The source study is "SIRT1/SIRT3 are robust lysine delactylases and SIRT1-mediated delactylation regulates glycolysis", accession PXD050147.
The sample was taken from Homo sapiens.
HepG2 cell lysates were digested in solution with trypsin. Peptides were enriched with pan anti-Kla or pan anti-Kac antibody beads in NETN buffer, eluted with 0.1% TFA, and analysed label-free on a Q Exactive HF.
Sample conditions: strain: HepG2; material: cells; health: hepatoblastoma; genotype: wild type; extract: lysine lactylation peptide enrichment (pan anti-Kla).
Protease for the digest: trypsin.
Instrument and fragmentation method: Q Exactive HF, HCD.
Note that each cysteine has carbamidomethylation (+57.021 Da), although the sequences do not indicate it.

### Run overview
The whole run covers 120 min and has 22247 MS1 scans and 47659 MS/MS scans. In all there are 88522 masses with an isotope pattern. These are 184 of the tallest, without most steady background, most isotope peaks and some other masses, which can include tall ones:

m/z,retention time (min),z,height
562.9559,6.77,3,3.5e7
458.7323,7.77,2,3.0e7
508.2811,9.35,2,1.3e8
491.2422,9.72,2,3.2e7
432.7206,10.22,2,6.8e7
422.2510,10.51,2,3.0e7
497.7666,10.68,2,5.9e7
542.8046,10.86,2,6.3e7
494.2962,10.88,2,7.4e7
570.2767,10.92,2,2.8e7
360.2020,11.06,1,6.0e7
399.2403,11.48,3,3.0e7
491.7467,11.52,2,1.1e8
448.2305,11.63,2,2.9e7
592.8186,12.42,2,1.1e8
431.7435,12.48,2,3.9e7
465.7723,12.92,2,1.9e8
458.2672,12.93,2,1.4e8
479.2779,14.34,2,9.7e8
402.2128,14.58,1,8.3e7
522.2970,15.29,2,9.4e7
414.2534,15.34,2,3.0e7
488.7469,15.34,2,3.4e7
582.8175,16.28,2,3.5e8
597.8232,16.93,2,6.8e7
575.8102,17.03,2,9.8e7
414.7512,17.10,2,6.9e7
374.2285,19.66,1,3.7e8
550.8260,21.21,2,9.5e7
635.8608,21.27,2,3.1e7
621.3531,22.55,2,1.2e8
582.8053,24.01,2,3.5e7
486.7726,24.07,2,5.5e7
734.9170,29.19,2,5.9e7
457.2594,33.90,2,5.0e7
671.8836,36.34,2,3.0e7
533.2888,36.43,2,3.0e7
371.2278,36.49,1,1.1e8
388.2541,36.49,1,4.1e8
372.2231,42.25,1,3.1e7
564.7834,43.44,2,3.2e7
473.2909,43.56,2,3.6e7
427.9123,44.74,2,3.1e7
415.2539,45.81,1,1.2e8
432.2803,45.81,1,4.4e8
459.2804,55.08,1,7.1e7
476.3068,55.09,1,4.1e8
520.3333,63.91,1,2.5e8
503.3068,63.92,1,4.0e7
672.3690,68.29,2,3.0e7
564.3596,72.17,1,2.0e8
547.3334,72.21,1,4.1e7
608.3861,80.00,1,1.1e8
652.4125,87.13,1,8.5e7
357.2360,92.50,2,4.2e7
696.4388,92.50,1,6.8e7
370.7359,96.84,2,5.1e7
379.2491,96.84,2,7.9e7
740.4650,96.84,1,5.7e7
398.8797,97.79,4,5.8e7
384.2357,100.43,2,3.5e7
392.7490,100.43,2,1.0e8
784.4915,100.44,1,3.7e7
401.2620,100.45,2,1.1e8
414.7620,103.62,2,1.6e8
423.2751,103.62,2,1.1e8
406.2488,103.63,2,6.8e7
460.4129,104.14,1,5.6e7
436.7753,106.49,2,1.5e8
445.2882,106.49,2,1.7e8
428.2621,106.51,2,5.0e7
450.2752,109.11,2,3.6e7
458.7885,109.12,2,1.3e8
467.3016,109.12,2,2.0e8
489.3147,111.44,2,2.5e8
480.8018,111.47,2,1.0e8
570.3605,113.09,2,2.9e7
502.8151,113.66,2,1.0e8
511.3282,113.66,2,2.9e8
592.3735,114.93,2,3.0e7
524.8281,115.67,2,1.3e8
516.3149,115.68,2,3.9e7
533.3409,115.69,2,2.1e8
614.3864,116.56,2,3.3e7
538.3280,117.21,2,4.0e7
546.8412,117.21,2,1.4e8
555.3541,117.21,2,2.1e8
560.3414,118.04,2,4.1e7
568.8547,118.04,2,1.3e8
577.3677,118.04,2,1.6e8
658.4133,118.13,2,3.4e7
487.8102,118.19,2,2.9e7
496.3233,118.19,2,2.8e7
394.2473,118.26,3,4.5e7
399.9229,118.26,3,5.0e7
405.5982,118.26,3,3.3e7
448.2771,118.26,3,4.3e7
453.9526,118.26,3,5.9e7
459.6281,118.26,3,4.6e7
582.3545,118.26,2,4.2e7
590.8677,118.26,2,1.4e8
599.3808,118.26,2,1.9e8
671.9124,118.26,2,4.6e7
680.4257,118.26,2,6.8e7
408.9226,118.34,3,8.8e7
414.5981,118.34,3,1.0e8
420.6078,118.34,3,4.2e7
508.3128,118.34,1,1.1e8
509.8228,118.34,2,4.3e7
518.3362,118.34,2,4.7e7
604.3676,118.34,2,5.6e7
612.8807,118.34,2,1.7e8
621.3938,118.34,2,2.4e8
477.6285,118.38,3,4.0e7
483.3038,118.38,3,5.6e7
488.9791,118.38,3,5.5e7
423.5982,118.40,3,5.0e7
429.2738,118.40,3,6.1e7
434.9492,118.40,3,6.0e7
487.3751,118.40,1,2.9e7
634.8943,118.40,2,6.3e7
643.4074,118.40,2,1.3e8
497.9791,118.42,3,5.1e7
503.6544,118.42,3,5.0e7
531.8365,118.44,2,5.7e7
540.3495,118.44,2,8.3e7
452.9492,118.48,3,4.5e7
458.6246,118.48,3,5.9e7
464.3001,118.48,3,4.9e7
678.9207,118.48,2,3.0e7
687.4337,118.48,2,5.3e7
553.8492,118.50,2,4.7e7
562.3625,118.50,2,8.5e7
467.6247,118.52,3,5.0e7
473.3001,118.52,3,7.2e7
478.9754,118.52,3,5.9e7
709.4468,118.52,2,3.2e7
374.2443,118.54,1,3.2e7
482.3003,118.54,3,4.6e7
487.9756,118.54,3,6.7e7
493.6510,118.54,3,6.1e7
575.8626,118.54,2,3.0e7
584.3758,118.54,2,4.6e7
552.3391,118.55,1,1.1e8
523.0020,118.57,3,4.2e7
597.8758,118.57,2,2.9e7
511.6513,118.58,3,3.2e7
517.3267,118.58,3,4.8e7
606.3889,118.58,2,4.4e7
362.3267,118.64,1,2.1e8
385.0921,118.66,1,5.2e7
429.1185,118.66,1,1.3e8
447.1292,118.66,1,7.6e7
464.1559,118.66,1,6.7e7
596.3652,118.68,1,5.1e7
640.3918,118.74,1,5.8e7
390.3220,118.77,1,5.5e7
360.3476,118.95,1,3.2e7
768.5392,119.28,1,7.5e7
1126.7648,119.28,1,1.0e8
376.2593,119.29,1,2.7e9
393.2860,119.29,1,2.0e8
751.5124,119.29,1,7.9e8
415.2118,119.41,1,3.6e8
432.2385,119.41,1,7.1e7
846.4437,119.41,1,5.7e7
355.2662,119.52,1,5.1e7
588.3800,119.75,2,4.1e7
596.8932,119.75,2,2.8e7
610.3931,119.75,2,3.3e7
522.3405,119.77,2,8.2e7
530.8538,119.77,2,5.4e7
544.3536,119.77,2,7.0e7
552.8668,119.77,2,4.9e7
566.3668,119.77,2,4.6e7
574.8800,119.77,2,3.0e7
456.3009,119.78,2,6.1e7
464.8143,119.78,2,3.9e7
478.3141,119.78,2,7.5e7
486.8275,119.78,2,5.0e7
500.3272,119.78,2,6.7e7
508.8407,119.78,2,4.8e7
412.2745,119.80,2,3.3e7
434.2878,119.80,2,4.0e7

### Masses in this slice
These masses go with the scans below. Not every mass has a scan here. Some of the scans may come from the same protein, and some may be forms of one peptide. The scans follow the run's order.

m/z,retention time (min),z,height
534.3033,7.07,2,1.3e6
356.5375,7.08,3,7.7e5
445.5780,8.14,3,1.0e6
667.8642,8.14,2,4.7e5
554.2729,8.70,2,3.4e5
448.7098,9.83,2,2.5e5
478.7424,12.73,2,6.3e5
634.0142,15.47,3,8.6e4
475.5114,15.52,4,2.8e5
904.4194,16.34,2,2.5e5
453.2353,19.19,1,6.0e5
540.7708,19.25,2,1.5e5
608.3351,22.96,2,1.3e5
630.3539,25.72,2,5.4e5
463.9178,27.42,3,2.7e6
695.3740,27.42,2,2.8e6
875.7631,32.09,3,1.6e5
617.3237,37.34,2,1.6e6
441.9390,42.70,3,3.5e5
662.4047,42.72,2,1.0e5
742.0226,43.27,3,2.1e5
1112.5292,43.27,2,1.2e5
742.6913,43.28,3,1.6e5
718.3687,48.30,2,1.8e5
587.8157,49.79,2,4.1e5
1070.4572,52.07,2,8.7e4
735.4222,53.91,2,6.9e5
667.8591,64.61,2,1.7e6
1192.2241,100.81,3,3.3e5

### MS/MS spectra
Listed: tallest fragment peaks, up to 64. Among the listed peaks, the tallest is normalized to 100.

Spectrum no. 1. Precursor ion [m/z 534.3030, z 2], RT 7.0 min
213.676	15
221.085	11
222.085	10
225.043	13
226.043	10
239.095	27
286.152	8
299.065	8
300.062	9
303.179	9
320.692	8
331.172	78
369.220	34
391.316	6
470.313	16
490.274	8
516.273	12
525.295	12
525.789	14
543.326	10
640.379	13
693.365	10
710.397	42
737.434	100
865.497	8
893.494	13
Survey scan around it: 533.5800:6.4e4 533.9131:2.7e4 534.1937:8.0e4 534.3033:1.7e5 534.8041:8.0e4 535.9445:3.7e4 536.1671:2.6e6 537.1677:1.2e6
First choice: SSRPPPAK(lac)R [75%]
Explained peaks: 303.18 is a3+ | 320.69 is y5++ | 331.17 is b3+ | 369.22 is y6++ | 525.30 is parent-H2O++ | 525.79 is parent-NH3++ | 543.33 is y4+ | 640.38 is y5+ | 693.37 is b7+ | 737.43 is y6+ | 893.49 is b8+

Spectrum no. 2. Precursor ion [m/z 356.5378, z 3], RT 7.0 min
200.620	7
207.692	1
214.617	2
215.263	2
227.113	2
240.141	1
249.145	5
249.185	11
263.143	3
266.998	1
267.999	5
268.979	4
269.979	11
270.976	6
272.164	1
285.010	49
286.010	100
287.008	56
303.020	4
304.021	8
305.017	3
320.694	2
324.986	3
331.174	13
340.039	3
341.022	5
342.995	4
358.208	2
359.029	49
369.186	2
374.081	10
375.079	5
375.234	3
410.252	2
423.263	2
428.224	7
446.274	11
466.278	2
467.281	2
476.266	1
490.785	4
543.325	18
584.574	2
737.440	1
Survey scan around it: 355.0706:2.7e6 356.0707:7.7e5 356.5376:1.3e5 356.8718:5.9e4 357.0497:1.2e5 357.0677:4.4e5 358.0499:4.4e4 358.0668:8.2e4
First choice: SSRPPPAK(lac)R [90%]
Explained peaks: 214.62 is b4++ | 263.14 is b5++ | 272.16 is y4++ | 320.69 is y5++ | 331.17 is b3+ | 358.21 is y2-NH3+ | 375.23 is y2+ | 428.22 is b4+ | 446.27 is y3+ | 490.79 is y8++ | 543.33 is y4+ | 737.44 is y6+

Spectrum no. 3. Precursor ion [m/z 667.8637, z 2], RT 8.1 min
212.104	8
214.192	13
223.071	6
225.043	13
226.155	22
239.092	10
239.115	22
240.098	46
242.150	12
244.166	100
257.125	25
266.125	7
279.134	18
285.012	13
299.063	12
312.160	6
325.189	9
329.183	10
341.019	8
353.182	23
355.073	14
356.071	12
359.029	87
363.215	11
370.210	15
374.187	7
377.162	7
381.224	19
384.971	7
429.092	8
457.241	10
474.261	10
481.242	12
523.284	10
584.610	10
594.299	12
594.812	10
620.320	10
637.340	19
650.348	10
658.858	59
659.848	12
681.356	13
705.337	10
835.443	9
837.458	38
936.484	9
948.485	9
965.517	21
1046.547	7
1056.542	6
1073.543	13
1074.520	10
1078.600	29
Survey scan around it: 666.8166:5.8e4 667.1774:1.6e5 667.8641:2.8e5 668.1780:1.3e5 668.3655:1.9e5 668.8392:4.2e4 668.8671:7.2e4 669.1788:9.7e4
First choice: QQLQK(lac)QQHPK [90%]
Explained peaks: 226.16 is y2-H2O+ | 239.12 is b2-H2O+ | 240.10 is b2-NH3+ | 242.15 is QL internal | 244.17 is y2+ | 257.13 is b2+ | 266.13 is QH internal | 329.18 is QK(lac) internal | 353.18 is b3-NH3+ | 363.22 is y3-H2O+ | 370.21 is b3+ | 381.22 is y3+ | 457.24 is QK(lac)Q internal | 481.24 is b4-NH3+ | 594.30 is K(lac)QQH internal | 594.81 is b9++ | 620.32 is y5-NH3+ | 637.34 is y5+ | 658.86 is parent-H2O++ | 681.36 is b5-NH3+ | 837.46 is y6+ | 936.48 is b7-H2O+ | 948.49 is y7-NH3+ | 965.52 is y7+ | 1073.54 is b8-H2O+ | 1078.60 is y8+

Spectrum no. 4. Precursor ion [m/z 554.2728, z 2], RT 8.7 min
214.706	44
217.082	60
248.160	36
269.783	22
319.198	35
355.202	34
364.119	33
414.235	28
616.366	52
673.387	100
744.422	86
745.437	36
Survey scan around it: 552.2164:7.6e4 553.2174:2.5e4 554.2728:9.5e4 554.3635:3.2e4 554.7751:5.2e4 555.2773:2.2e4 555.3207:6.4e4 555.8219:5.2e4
First choice: TDM(ox)AGPK(lac)ATK [90%]
Explained peaks: 217.08 is b2+ | 248.16 is y2+ | 319.20 is y3+ | 364.12 is b3+ | 616.37 is y5+ | 673.39 is y6+ | 744.42 is y7+

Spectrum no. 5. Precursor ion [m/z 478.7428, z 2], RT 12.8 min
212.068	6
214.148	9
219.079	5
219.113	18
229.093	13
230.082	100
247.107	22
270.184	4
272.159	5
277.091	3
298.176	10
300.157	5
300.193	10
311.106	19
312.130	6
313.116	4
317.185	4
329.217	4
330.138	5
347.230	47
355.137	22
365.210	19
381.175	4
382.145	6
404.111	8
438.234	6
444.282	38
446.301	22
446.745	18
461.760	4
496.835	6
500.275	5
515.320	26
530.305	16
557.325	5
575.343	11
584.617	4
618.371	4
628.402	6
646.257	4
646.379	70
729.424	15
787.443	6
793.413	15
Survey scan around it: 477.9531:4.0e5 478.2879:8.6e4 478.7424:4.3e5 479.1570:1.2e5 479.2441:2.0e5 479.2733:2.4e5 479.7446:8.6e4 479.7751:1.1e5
First choice: YM(ox)AEVK(lac)K [80%]; alternatively YM(ox)AEVKK(lac) [5%]
Too few site-determining ions to place the modification firmly.
Explained peaks, assuming the first: 247.11 is b2-CH4SO+ | 300.16 is AEV internal | 311.11 is b2+ | 329.22 is y2-H2O+ | 347.23 is y2+ | 382.15 is b3+ | 446.30 is y3+ | 446.75 is parent-CH4SO++ | 500.28 is AEVK(lac) internal | 557.33 is y4-H2O+ | 575.34 is y4+ | 646.38 is y5+ | 793.41 is y6+

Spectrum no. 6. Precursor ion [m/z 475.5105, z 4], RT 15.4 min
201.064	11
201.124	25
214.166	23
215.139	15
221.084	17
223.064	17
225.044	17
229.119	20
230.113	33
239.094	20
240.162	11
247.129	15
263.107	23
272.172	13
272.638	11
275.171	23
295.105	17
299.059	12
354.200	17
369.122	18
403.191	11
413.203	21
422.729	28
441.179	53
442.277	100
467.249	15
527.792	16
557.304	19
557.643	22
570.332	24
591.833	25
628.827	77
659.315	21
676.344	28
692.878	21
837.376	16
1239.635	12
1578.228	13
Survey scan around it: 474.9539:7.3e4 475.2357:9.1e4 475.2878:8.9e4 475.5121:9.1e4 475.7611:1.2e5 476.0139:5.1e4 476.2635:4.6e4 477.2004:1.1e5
First choice: TQATLKPK(lac)DHHQPLGR [40%]
Explained peaks: 230.11 is b2+ | 354.20 is y6++ | 413.20 is PK(lac)D internal | 422.73 is y7++ | 442.28 is y4+ | 557.30 is y14+++ | 557.64 is y14+++ isotope | 570.33 is y5+ | 628.83 is y10++ | 692.88 is y11++ | 1239.64 is y10-NH3+

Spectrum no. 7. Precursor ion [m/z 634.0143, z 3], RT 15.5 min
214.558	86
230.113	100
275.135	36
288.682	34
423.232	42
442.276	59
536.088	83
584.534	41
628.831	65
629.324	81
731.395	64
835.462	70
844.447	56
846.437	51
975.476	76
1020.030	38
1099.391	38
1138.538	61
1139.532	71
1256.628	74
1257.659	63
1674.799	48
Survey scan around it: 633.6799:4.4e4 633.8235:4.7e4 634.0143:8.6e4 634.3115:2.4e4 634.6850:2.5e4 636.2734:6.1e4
First choice: TQATLKPK(lac)DHHQPLGR selected as M+1 [40%]
Explained peaks: 230.11 is b2+ | 442.28 is y4+ | 628.83 is y10++ | 835.46 is y14++ | 844.45 is y7+ | 1256.63 is y10+

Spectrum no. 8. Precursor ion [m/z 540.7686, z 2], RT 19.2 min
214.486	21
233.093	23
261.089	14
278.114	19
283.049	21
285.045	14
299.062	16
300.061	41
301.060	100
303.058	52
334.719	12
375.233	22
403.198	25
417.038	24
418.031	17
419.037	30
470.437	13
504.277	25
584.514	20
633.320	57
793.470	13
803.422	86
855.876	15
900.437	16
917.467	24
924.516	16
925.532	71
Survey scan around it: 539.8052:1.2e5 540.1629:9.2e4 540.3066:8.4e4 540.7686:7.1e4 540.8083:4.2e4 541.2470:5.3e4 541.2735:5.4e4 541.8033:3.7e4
First choice: YNGLEEK(lac)R [90%]
Explained peaks: 261.09 is b2-NH3+ | 278.11 is b2+ | 375.23 is y2+ | 504.28 is y3+ | 633.32 is y4+ | 803.42 is y6+ | 900.44 is y7-NH3+ | 917.47 is y7+

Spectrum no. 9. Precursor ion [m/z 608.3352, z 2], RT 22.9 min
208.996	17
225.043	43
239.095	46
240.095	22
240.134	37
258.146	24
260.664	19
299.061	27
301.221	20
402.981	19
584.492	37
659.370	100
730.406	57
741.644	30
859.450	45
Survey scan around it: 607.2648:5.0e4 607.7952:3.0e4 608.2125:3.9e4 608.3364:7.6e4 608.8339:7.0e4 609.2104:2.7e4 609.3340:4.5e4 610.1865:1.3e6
First choice: LGSVEAPK(lac)TNK [35%]
Explained peaks: 240.13 is b3-H2O+ | 258.15 is b3+ | 659.37 is y5+ | 730.41 is y6+ | 859.45 is y7+

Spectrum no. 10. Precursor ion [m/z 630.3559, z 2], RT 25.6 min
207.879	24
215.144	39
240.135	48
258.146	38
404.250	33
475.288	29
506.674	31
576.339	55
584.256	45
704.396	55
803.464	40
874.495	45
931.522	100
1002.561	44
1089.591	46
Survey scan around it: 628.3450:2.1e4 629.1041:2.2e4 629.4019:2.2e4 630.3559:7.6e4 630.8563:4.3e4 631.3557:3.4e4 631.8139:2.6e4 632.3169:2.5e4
First choice: GISAGAVQTAGK(lac)K [85%]
Explained peaks: 240.14 is b3-H2O+ | 258.15 is b3+ | 404.25 is y3+ | 475.29 is y4+ | 576.34 is y5+ | 704.40 is y6+ | 803.46 is y7+ | 874.50 is y8+ | 931.52 is y9+ | 1002.56 is y10+ | 1089.59 is y11+

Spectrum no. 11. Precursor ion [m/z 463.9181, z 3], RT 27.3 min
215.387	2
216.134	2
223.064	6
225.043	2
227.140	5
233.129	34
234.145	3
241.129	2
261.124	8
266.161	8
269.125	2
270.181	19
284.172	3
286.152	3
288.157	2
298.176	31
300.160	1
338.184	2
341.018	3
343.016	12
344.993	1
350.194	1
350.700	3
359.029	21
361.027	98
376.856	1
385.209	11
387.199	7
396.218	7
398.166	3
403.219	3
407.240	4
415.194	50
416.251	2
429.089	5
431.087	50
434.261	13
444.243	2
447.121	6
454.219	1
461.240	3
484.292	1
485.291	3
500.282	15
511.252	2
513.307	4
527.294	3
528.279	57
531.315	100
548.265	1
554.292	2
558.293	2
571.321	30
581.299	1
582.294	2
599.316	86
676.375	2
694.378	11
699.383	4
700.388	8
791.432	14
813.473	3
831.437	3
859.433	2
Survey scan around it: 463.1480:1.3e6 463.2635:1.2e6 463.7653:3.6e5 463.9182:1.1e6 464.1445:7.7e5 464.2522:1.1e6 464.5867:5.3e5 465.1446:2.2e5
First choice: REELAPYPK(lac)SK [90%]
Explained peaks: 216.13 is y2-H2O+ | 233.13 is PY-CO internal | 234.15 is y2+ | 261.12 is PY internal | 266.16 is y4++ | 269.13 is b2-NH3+ | 270.18 is PK(lac)-CO internal | 286.15 is b2+ | 288.16 is K(lac)S internal | 298.18 is PK(lac) internal | 300.16 is b5++ | 385.21 is PK(lac)S internal | 387.20 is a3+ | 396.22 is y6++ | 398.17 is b3-NH3+ | 415.19 is b3+ | 416.25 is y3-H2O+ | 434.26 is y3+ | 461.24 is YPK(lac) internal | 500.28 is a4+ | 511.25 is b4-NH3+ | 513.31 is y4-H2O+ | 528.28 is b4+ | 531.32 is y4+ | 558.29 is PYPK(lac) internal | 571.32 is a5+ | 581.30 is b5-H2O+ | 582.29 is b5-NH3+ | 599.32 is b5+ | 694.38 is y5+ | 791.43 is y6+ | 831.44 is a7+ | 859.43 is b7+

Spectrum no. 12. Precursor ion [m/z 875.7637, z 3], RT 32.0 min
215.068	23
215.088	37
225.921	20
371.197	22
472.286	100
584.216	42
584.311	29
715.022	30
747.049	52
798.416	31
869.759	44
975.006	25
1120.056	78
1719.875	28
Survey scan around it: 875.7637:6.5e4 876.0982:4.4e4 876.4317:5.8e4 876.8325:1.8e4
First choice: QEEPPPGPQRPDQSAAAAGPGDPK(lac)R [30%]
Explained peaks: 371.20 is y6++ | 472.29 is y3+ | 747.05 is y22+++ | 798.42 is y7+ | 869.76 is parent-H2O+++ | 1120.06 is y22++

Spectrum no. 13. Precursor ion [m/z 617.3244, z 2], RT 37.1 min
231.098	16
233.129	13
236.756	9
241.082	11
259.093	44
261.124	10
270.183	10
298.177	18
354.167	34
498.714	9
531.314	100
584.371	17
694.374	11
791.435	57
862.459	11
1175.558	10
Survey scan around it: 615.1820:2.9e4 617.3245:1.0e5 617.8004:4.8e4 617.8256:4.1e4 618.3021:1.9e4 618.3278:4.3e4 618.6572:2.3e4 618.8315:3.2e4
Relative to scan 11, this peptide measures about 156.10 Da lighter. Shared peaks include that scan's y4+, y5+ and y6+. Shifted by that mass: that scan's b3+ to 259.09 (b2+ here).
First choice: EELAPYPK(lac)SK [85%]
Explained peaks: 231.10 is a2+ | 233.13 is PY-CO internal | 241.08 is b2-H2O+ | 259.09 is b2+ | 261.12 is PY internal | 270.18 is PK(lac)-CO internal | 298.18 is PK(lac) internal | 354.17 is b3-H2O+ | 531.31 is y4+ | 694.37 is y5+ | 791.44 is y6+ | 862.46 is y7+

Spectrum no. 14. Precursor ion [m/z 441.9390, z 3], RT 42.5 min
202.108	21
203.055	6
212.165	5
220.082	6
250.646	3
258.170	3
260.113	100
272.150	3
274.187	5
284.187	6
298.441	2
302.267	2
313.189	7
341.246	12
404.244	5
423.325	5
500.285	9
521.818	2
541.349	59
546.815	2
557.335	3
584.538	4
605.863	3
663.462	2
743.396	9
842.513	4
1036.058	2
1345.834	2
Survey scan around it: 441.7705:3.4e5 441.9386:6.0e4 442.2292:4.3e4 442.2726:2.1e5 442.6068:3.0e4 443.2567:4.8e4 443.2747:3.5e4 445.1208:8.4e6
First choice: LPAK(lac)TLKPEVR [40%]
Explained peaks: 250.65 is y4++ | 274.19 is y2+ | 404.24 is y10+++ | 500.29 is y4+ | 521.82 is y8++ | 557.34 is y9++ | 605.86 is y10++ | 842.51 is y7+

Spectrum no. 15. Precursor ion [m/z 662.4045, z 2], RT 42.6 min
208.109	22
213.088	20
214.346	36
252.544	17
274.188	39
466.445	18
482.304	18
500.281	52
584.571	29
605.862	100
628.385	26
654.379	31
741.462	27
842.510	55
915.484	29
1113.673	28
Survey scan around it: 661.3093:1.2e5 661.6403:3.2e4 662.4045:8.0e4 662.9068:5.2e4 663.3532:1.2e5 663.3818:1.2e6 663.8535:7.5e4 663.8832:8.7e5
First choice: LPAK(lac)TLKPEVR [90%]
Explained peaks: 274.19 is y2+ | 482.30 is b4+ | 500.28 is y4+ | 605.86 is y10++ | 628.39 is y5+ | 741.46 is y6+ | 842.51 is y7+ | 1113.67 is y9+

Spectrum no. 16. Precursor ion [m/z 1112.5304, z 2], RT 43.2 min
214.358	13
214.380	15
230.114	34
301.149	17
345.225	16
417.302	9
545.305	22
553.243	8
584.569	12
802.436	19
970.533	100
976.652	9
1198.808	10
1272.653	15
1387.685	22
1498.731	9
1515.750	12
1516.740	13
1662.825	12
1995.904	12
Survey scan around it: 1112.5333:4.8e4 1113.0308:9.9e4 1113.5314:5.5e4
First choice: TQASSSFQDSSQPAGK(lac)AEGIR [90%]
Explained peaks: 230.11 is b2+ | 301.15 is b3+ | 345.23 is y3+ | 545.31 is y5+ | 802.44 is y7+ | 970.53 is y9+ | 1272.65 is y12+ | 1387.69 is y13+ | 1498.73 is y14-NH3+ | 1515.75 is y14+ | 1662.83 is y15+

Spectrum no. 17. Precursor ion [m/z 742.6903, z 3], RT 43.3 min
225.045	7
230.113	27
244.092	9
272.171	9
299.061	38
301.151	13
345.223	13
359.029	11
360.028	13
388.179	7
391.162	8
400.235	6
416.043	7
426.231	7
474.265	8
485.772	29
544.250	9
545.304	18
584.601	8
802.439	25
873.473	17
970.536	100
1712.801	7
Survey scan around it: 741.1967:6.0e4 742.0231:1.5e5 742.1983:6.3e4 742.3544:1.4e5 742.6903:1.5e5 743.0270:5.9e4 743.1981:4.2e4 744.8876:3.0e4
First choice: TQASSSFQDSSQPAGK(lac)AEGIR selected as M+2 [40%]
Explained peaks: 230.11 is b2+ | 244.09 is QD internal | 301.15 is b3+ | 345.22 is y3+ | 388.18 is b4+ | 391.16 is FQD internal | 426.23 is PAGK(lac) internal | 474.27 is y4+ | 485.77 is y9++ | 545.30 is y5+ | 802.44 is y7+ | 873.47 is y8+ | 970.54 is y9+

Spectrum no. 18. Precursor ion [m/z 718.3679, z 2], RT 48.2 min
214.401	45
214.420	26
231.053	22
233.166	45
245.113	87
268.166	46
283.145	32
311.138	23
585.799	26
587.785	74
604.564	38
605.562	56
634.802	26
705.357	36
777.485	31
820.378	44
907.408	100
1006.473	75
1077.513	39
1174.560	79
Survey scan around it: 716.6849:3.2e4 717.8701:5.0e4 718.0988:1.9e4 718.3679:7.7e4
First choice: FLPAVSDENSK(lac)R selected as M+1 [90%]
Explained peaks: 233.17 is a2+ | 268.17 is PAV internal | 587.79 is y10++ | 705.36 is y5+ | 820.38 is y6+ | 907.41 is y7+ | 1006.47 is y8+ | 1077.51 is y9+ | 1174.56 is y10+

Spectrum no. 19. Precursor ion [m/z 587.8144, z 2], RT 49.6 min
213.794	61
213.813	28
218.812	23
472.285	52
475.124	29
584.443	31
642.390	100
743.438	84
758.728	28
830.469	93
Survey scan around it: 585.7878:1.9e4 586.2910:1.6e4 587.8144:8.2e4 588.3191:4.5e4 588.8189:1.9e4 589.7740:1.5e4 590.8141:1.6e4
First choice: GTWSTGLPK(lac)R [40%]
Explained peaks: 472.29 is y3+ | 642.39 is y5+ | 743.44 is y6+ | 830.47 is y7+

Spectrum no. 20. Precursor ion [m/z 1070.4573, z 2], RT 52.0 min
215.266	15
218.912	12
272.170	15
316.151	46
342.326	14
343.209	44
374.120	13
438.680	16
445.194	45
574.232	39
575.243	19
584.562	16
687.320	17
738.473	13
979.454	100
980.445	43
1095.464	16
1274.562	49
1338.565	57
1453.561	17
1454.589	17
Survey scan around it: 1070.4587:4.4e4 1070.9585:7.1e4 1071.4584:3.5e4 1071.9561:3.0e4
First choice: K(lac)DEELDPM(ox)DPSSYSDAPR [40%]
Explained peaks: 272.17 is y2+ | 316.15 is b2+ | 343.21 is y3+ | 374.12 is DEE internal | 445.19 is b3+ | 574.23 is b4+ | 687.32 is b5+ | 979.45 is y9+ | 1274.56 is y12-CH4SO+ | 1338.57 is y12+

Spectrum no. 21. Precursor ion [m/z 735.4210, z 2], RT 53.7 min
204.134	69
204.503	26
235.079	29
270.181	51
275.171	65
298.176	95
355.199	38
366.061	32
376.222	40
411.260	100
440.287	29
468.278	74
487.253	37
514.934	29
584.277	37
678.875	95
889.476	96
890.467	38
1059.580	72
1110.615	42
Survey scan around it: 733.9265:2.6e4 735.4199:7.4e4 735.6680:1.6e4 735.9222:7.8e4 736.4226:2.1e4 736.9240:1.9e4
First choice: LPK(lac)GISAGAVQTAGK [75%]
Explained peaks: 204.13 is y2+ | 270.18 is PK(lac)-CO internal | 275.17 is y3+ | 298.18 is PK(lac) internal | 355.20 is PK(lac)G internal | 376.22 is y4+ | 411.26 is b3+ | 440.29 is a4+ | 468.28 is b4+ | 487.25 is y5-NH3+ | 678.88 is y14++ | 889.48 is y10+ | 1059.58 is y12+

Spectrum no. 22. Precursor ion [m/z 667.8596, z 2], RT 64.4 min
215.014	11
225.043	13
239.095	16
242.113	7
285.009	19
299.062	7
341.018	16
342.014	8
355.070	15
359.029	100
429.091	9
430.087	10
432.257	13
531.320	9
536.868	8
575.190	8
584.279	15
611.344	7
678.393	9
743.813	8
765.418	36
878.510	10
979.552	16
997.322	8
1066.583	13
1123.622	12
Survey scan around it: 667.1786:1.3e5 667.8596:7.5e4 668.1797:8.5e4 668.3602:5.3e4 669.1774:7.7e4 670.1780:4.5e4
First choice: GGPGSTLSFVGK(lac)R [90%]
Explained peaks: 242.11 is PGS internal | 432.26 is y3+ | 531.32 is y4+ | 678.39 is y5+ | 765.42 is y6+ | 878.51 is y7+ | 979.55 is y8+ | 1066.58 is y9+ | 1123.62 is y10+

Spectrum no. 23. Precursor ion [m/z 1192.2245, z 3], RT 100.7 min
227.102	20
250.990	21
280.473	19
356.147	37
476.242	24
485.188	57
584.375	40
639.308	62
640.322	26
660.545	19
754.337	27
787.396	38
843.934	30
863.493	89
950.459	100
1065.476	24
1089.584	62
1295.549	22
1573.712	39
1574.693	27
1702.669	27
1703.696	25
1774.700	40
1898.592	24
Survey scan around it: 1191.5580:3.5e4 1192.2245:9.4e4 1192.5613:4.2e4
First choice: GILK(lac)HLEPEPEEEIIAEDYDDDPVDYEATR selected as M+2 [40%]
Explained peaks: 227.10 is EP internal | 356.15 is EPE internal | 476.24 is y4+ | 485.19 is EPEE internal | 639.31 is y5+ | 754.34 is y6+ | 787.40 is b13++ | 843.93 is b14++ | 863.49 is b7+ | 950.46 is y8+ | 1065.48 is y9+ | 1089.58 is b9+ | 1295.55 is y11+ | 1702.67 is y14+

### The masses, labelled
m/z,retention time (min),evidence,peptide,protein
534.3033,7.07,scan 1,SSRPPPAK(lac)R (uncertain),"NOP2, if the peptide is right"
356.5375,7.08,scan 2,SSRPPPAK(lac)R,NOP2
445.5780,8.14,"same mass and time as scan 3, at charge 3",QQLQK(lac)QQHPK,NOP2
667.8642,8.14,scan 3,QQLQK(lac)QQHPK,NOP2
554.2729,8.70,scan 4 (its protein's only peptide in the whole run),TDM(ox)AGPK(lac)ATK,CBR1 (rests on one peptide)
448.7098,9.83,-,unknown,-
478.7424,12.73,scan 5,YM(ox)AEVK(lac)K (site uncertain),TRIR
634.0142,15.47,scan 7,TQATLKPK(lac)DHHQPLGR selected as M+1 (only a guess),"NOP2, if the peptide is right"
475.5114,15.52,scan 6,TQATLKPK(lac)DHHQPLGR (only a guess),"NOP2, if the peptide is right"
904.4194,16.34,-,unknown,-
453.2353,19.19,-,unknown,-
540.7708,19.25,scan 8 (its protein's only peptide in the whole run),YNGLEEK(lac)R,ARID4B (rests on one peptide)
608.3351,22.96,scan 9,LGSVEAPK(lac)TNK (only a guess),"NOP2, if the peptide is right"
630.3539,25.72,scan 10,GISAGAVQTAGK(lac)K,NOP2
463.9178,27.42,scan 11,REELAPYPK(lac)SK,PQBP1
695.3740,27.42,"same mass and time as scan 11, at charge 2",REELAPYPK(lac)SK,PQBP1
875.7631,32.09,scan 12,QEEPPPGPQRPDQSAAAAGPGDPK(lac)R (only a guess),"TRIR, if the peptide is right"
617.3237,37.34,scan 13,EELAPYPK(lac)SK,PQBP1
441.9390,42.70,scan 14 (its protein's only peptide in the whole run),LPAK(lac)TLKPEVR (only a guess),"PIAS4, if the peptide is right (rests on one peptide)"
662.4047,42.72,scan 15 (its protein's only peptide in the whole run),LPAK(lac)TLKPEVR,PIAS4 (rests on one peptide)
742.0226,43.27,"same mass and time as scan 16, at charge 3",TQASSSFQDSSQPAGK(lac)AEGIR,NOP2
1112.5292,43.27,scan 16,TQASSSFQDSSQPAGK(lac)AEGIR,NOP2
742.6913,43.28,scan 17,TQASSSFQDSSQPAGK(lac)AEGIR selected as M+2 (only a guess),"NOP2, if the peptide is right"
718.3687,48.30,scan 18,FLPAVSDENSK(lac)R selected as M+1,NOP2
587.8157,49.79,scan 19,GTWSTGLPK(lac)R (only a guess),"PQBP1, if the peptide is right"
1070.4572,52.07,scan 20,K(lac)DEELDPM(ox)DPSSYSDAPR (only a guess),"PQBP1, if the peptide is right"
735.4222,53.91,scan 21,LPK(lac)GISAGAVQTAGK (uncertain),"NOP2, if the peptide is right"
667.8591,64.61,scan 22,GGPGSTLSFVGK(lac)R,TRIR
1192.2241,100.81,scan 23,GILK(lac)HLEPEPEEEIIAEDYDDDPVDYEATR selected as M+2 (only a guess),"PQBP1, if the peptide is right"

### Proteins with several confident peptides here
- Scans 2, 3, 10, 16 and 18: 5 peptides of 28S rRNA (cytosine(4447)-C(5))-methyltransferase (NOP2, P46087). These scans cover residues 31-42, 80-92, 634-643, 670-690 and 790-798 of its 812 residues. Scans 1, 6, 7, 9, 17 and 21 may belong here too.
- Scans 5 and 22: 2 peptides of Telomerase RNA component interacting RNase (TRIR, Q9BQ61). These scans cover residues 107-119 and 153-159 of its 176 residues. Scan 12 may belong here too.
- Scans 11 and 13: 2 peptides of Polyglutamine-binding protein 1 (PQBP1, O60828). These scans cover residues 181-191 of its 265 residues. Scans 19, 20 and 23 may belong here too.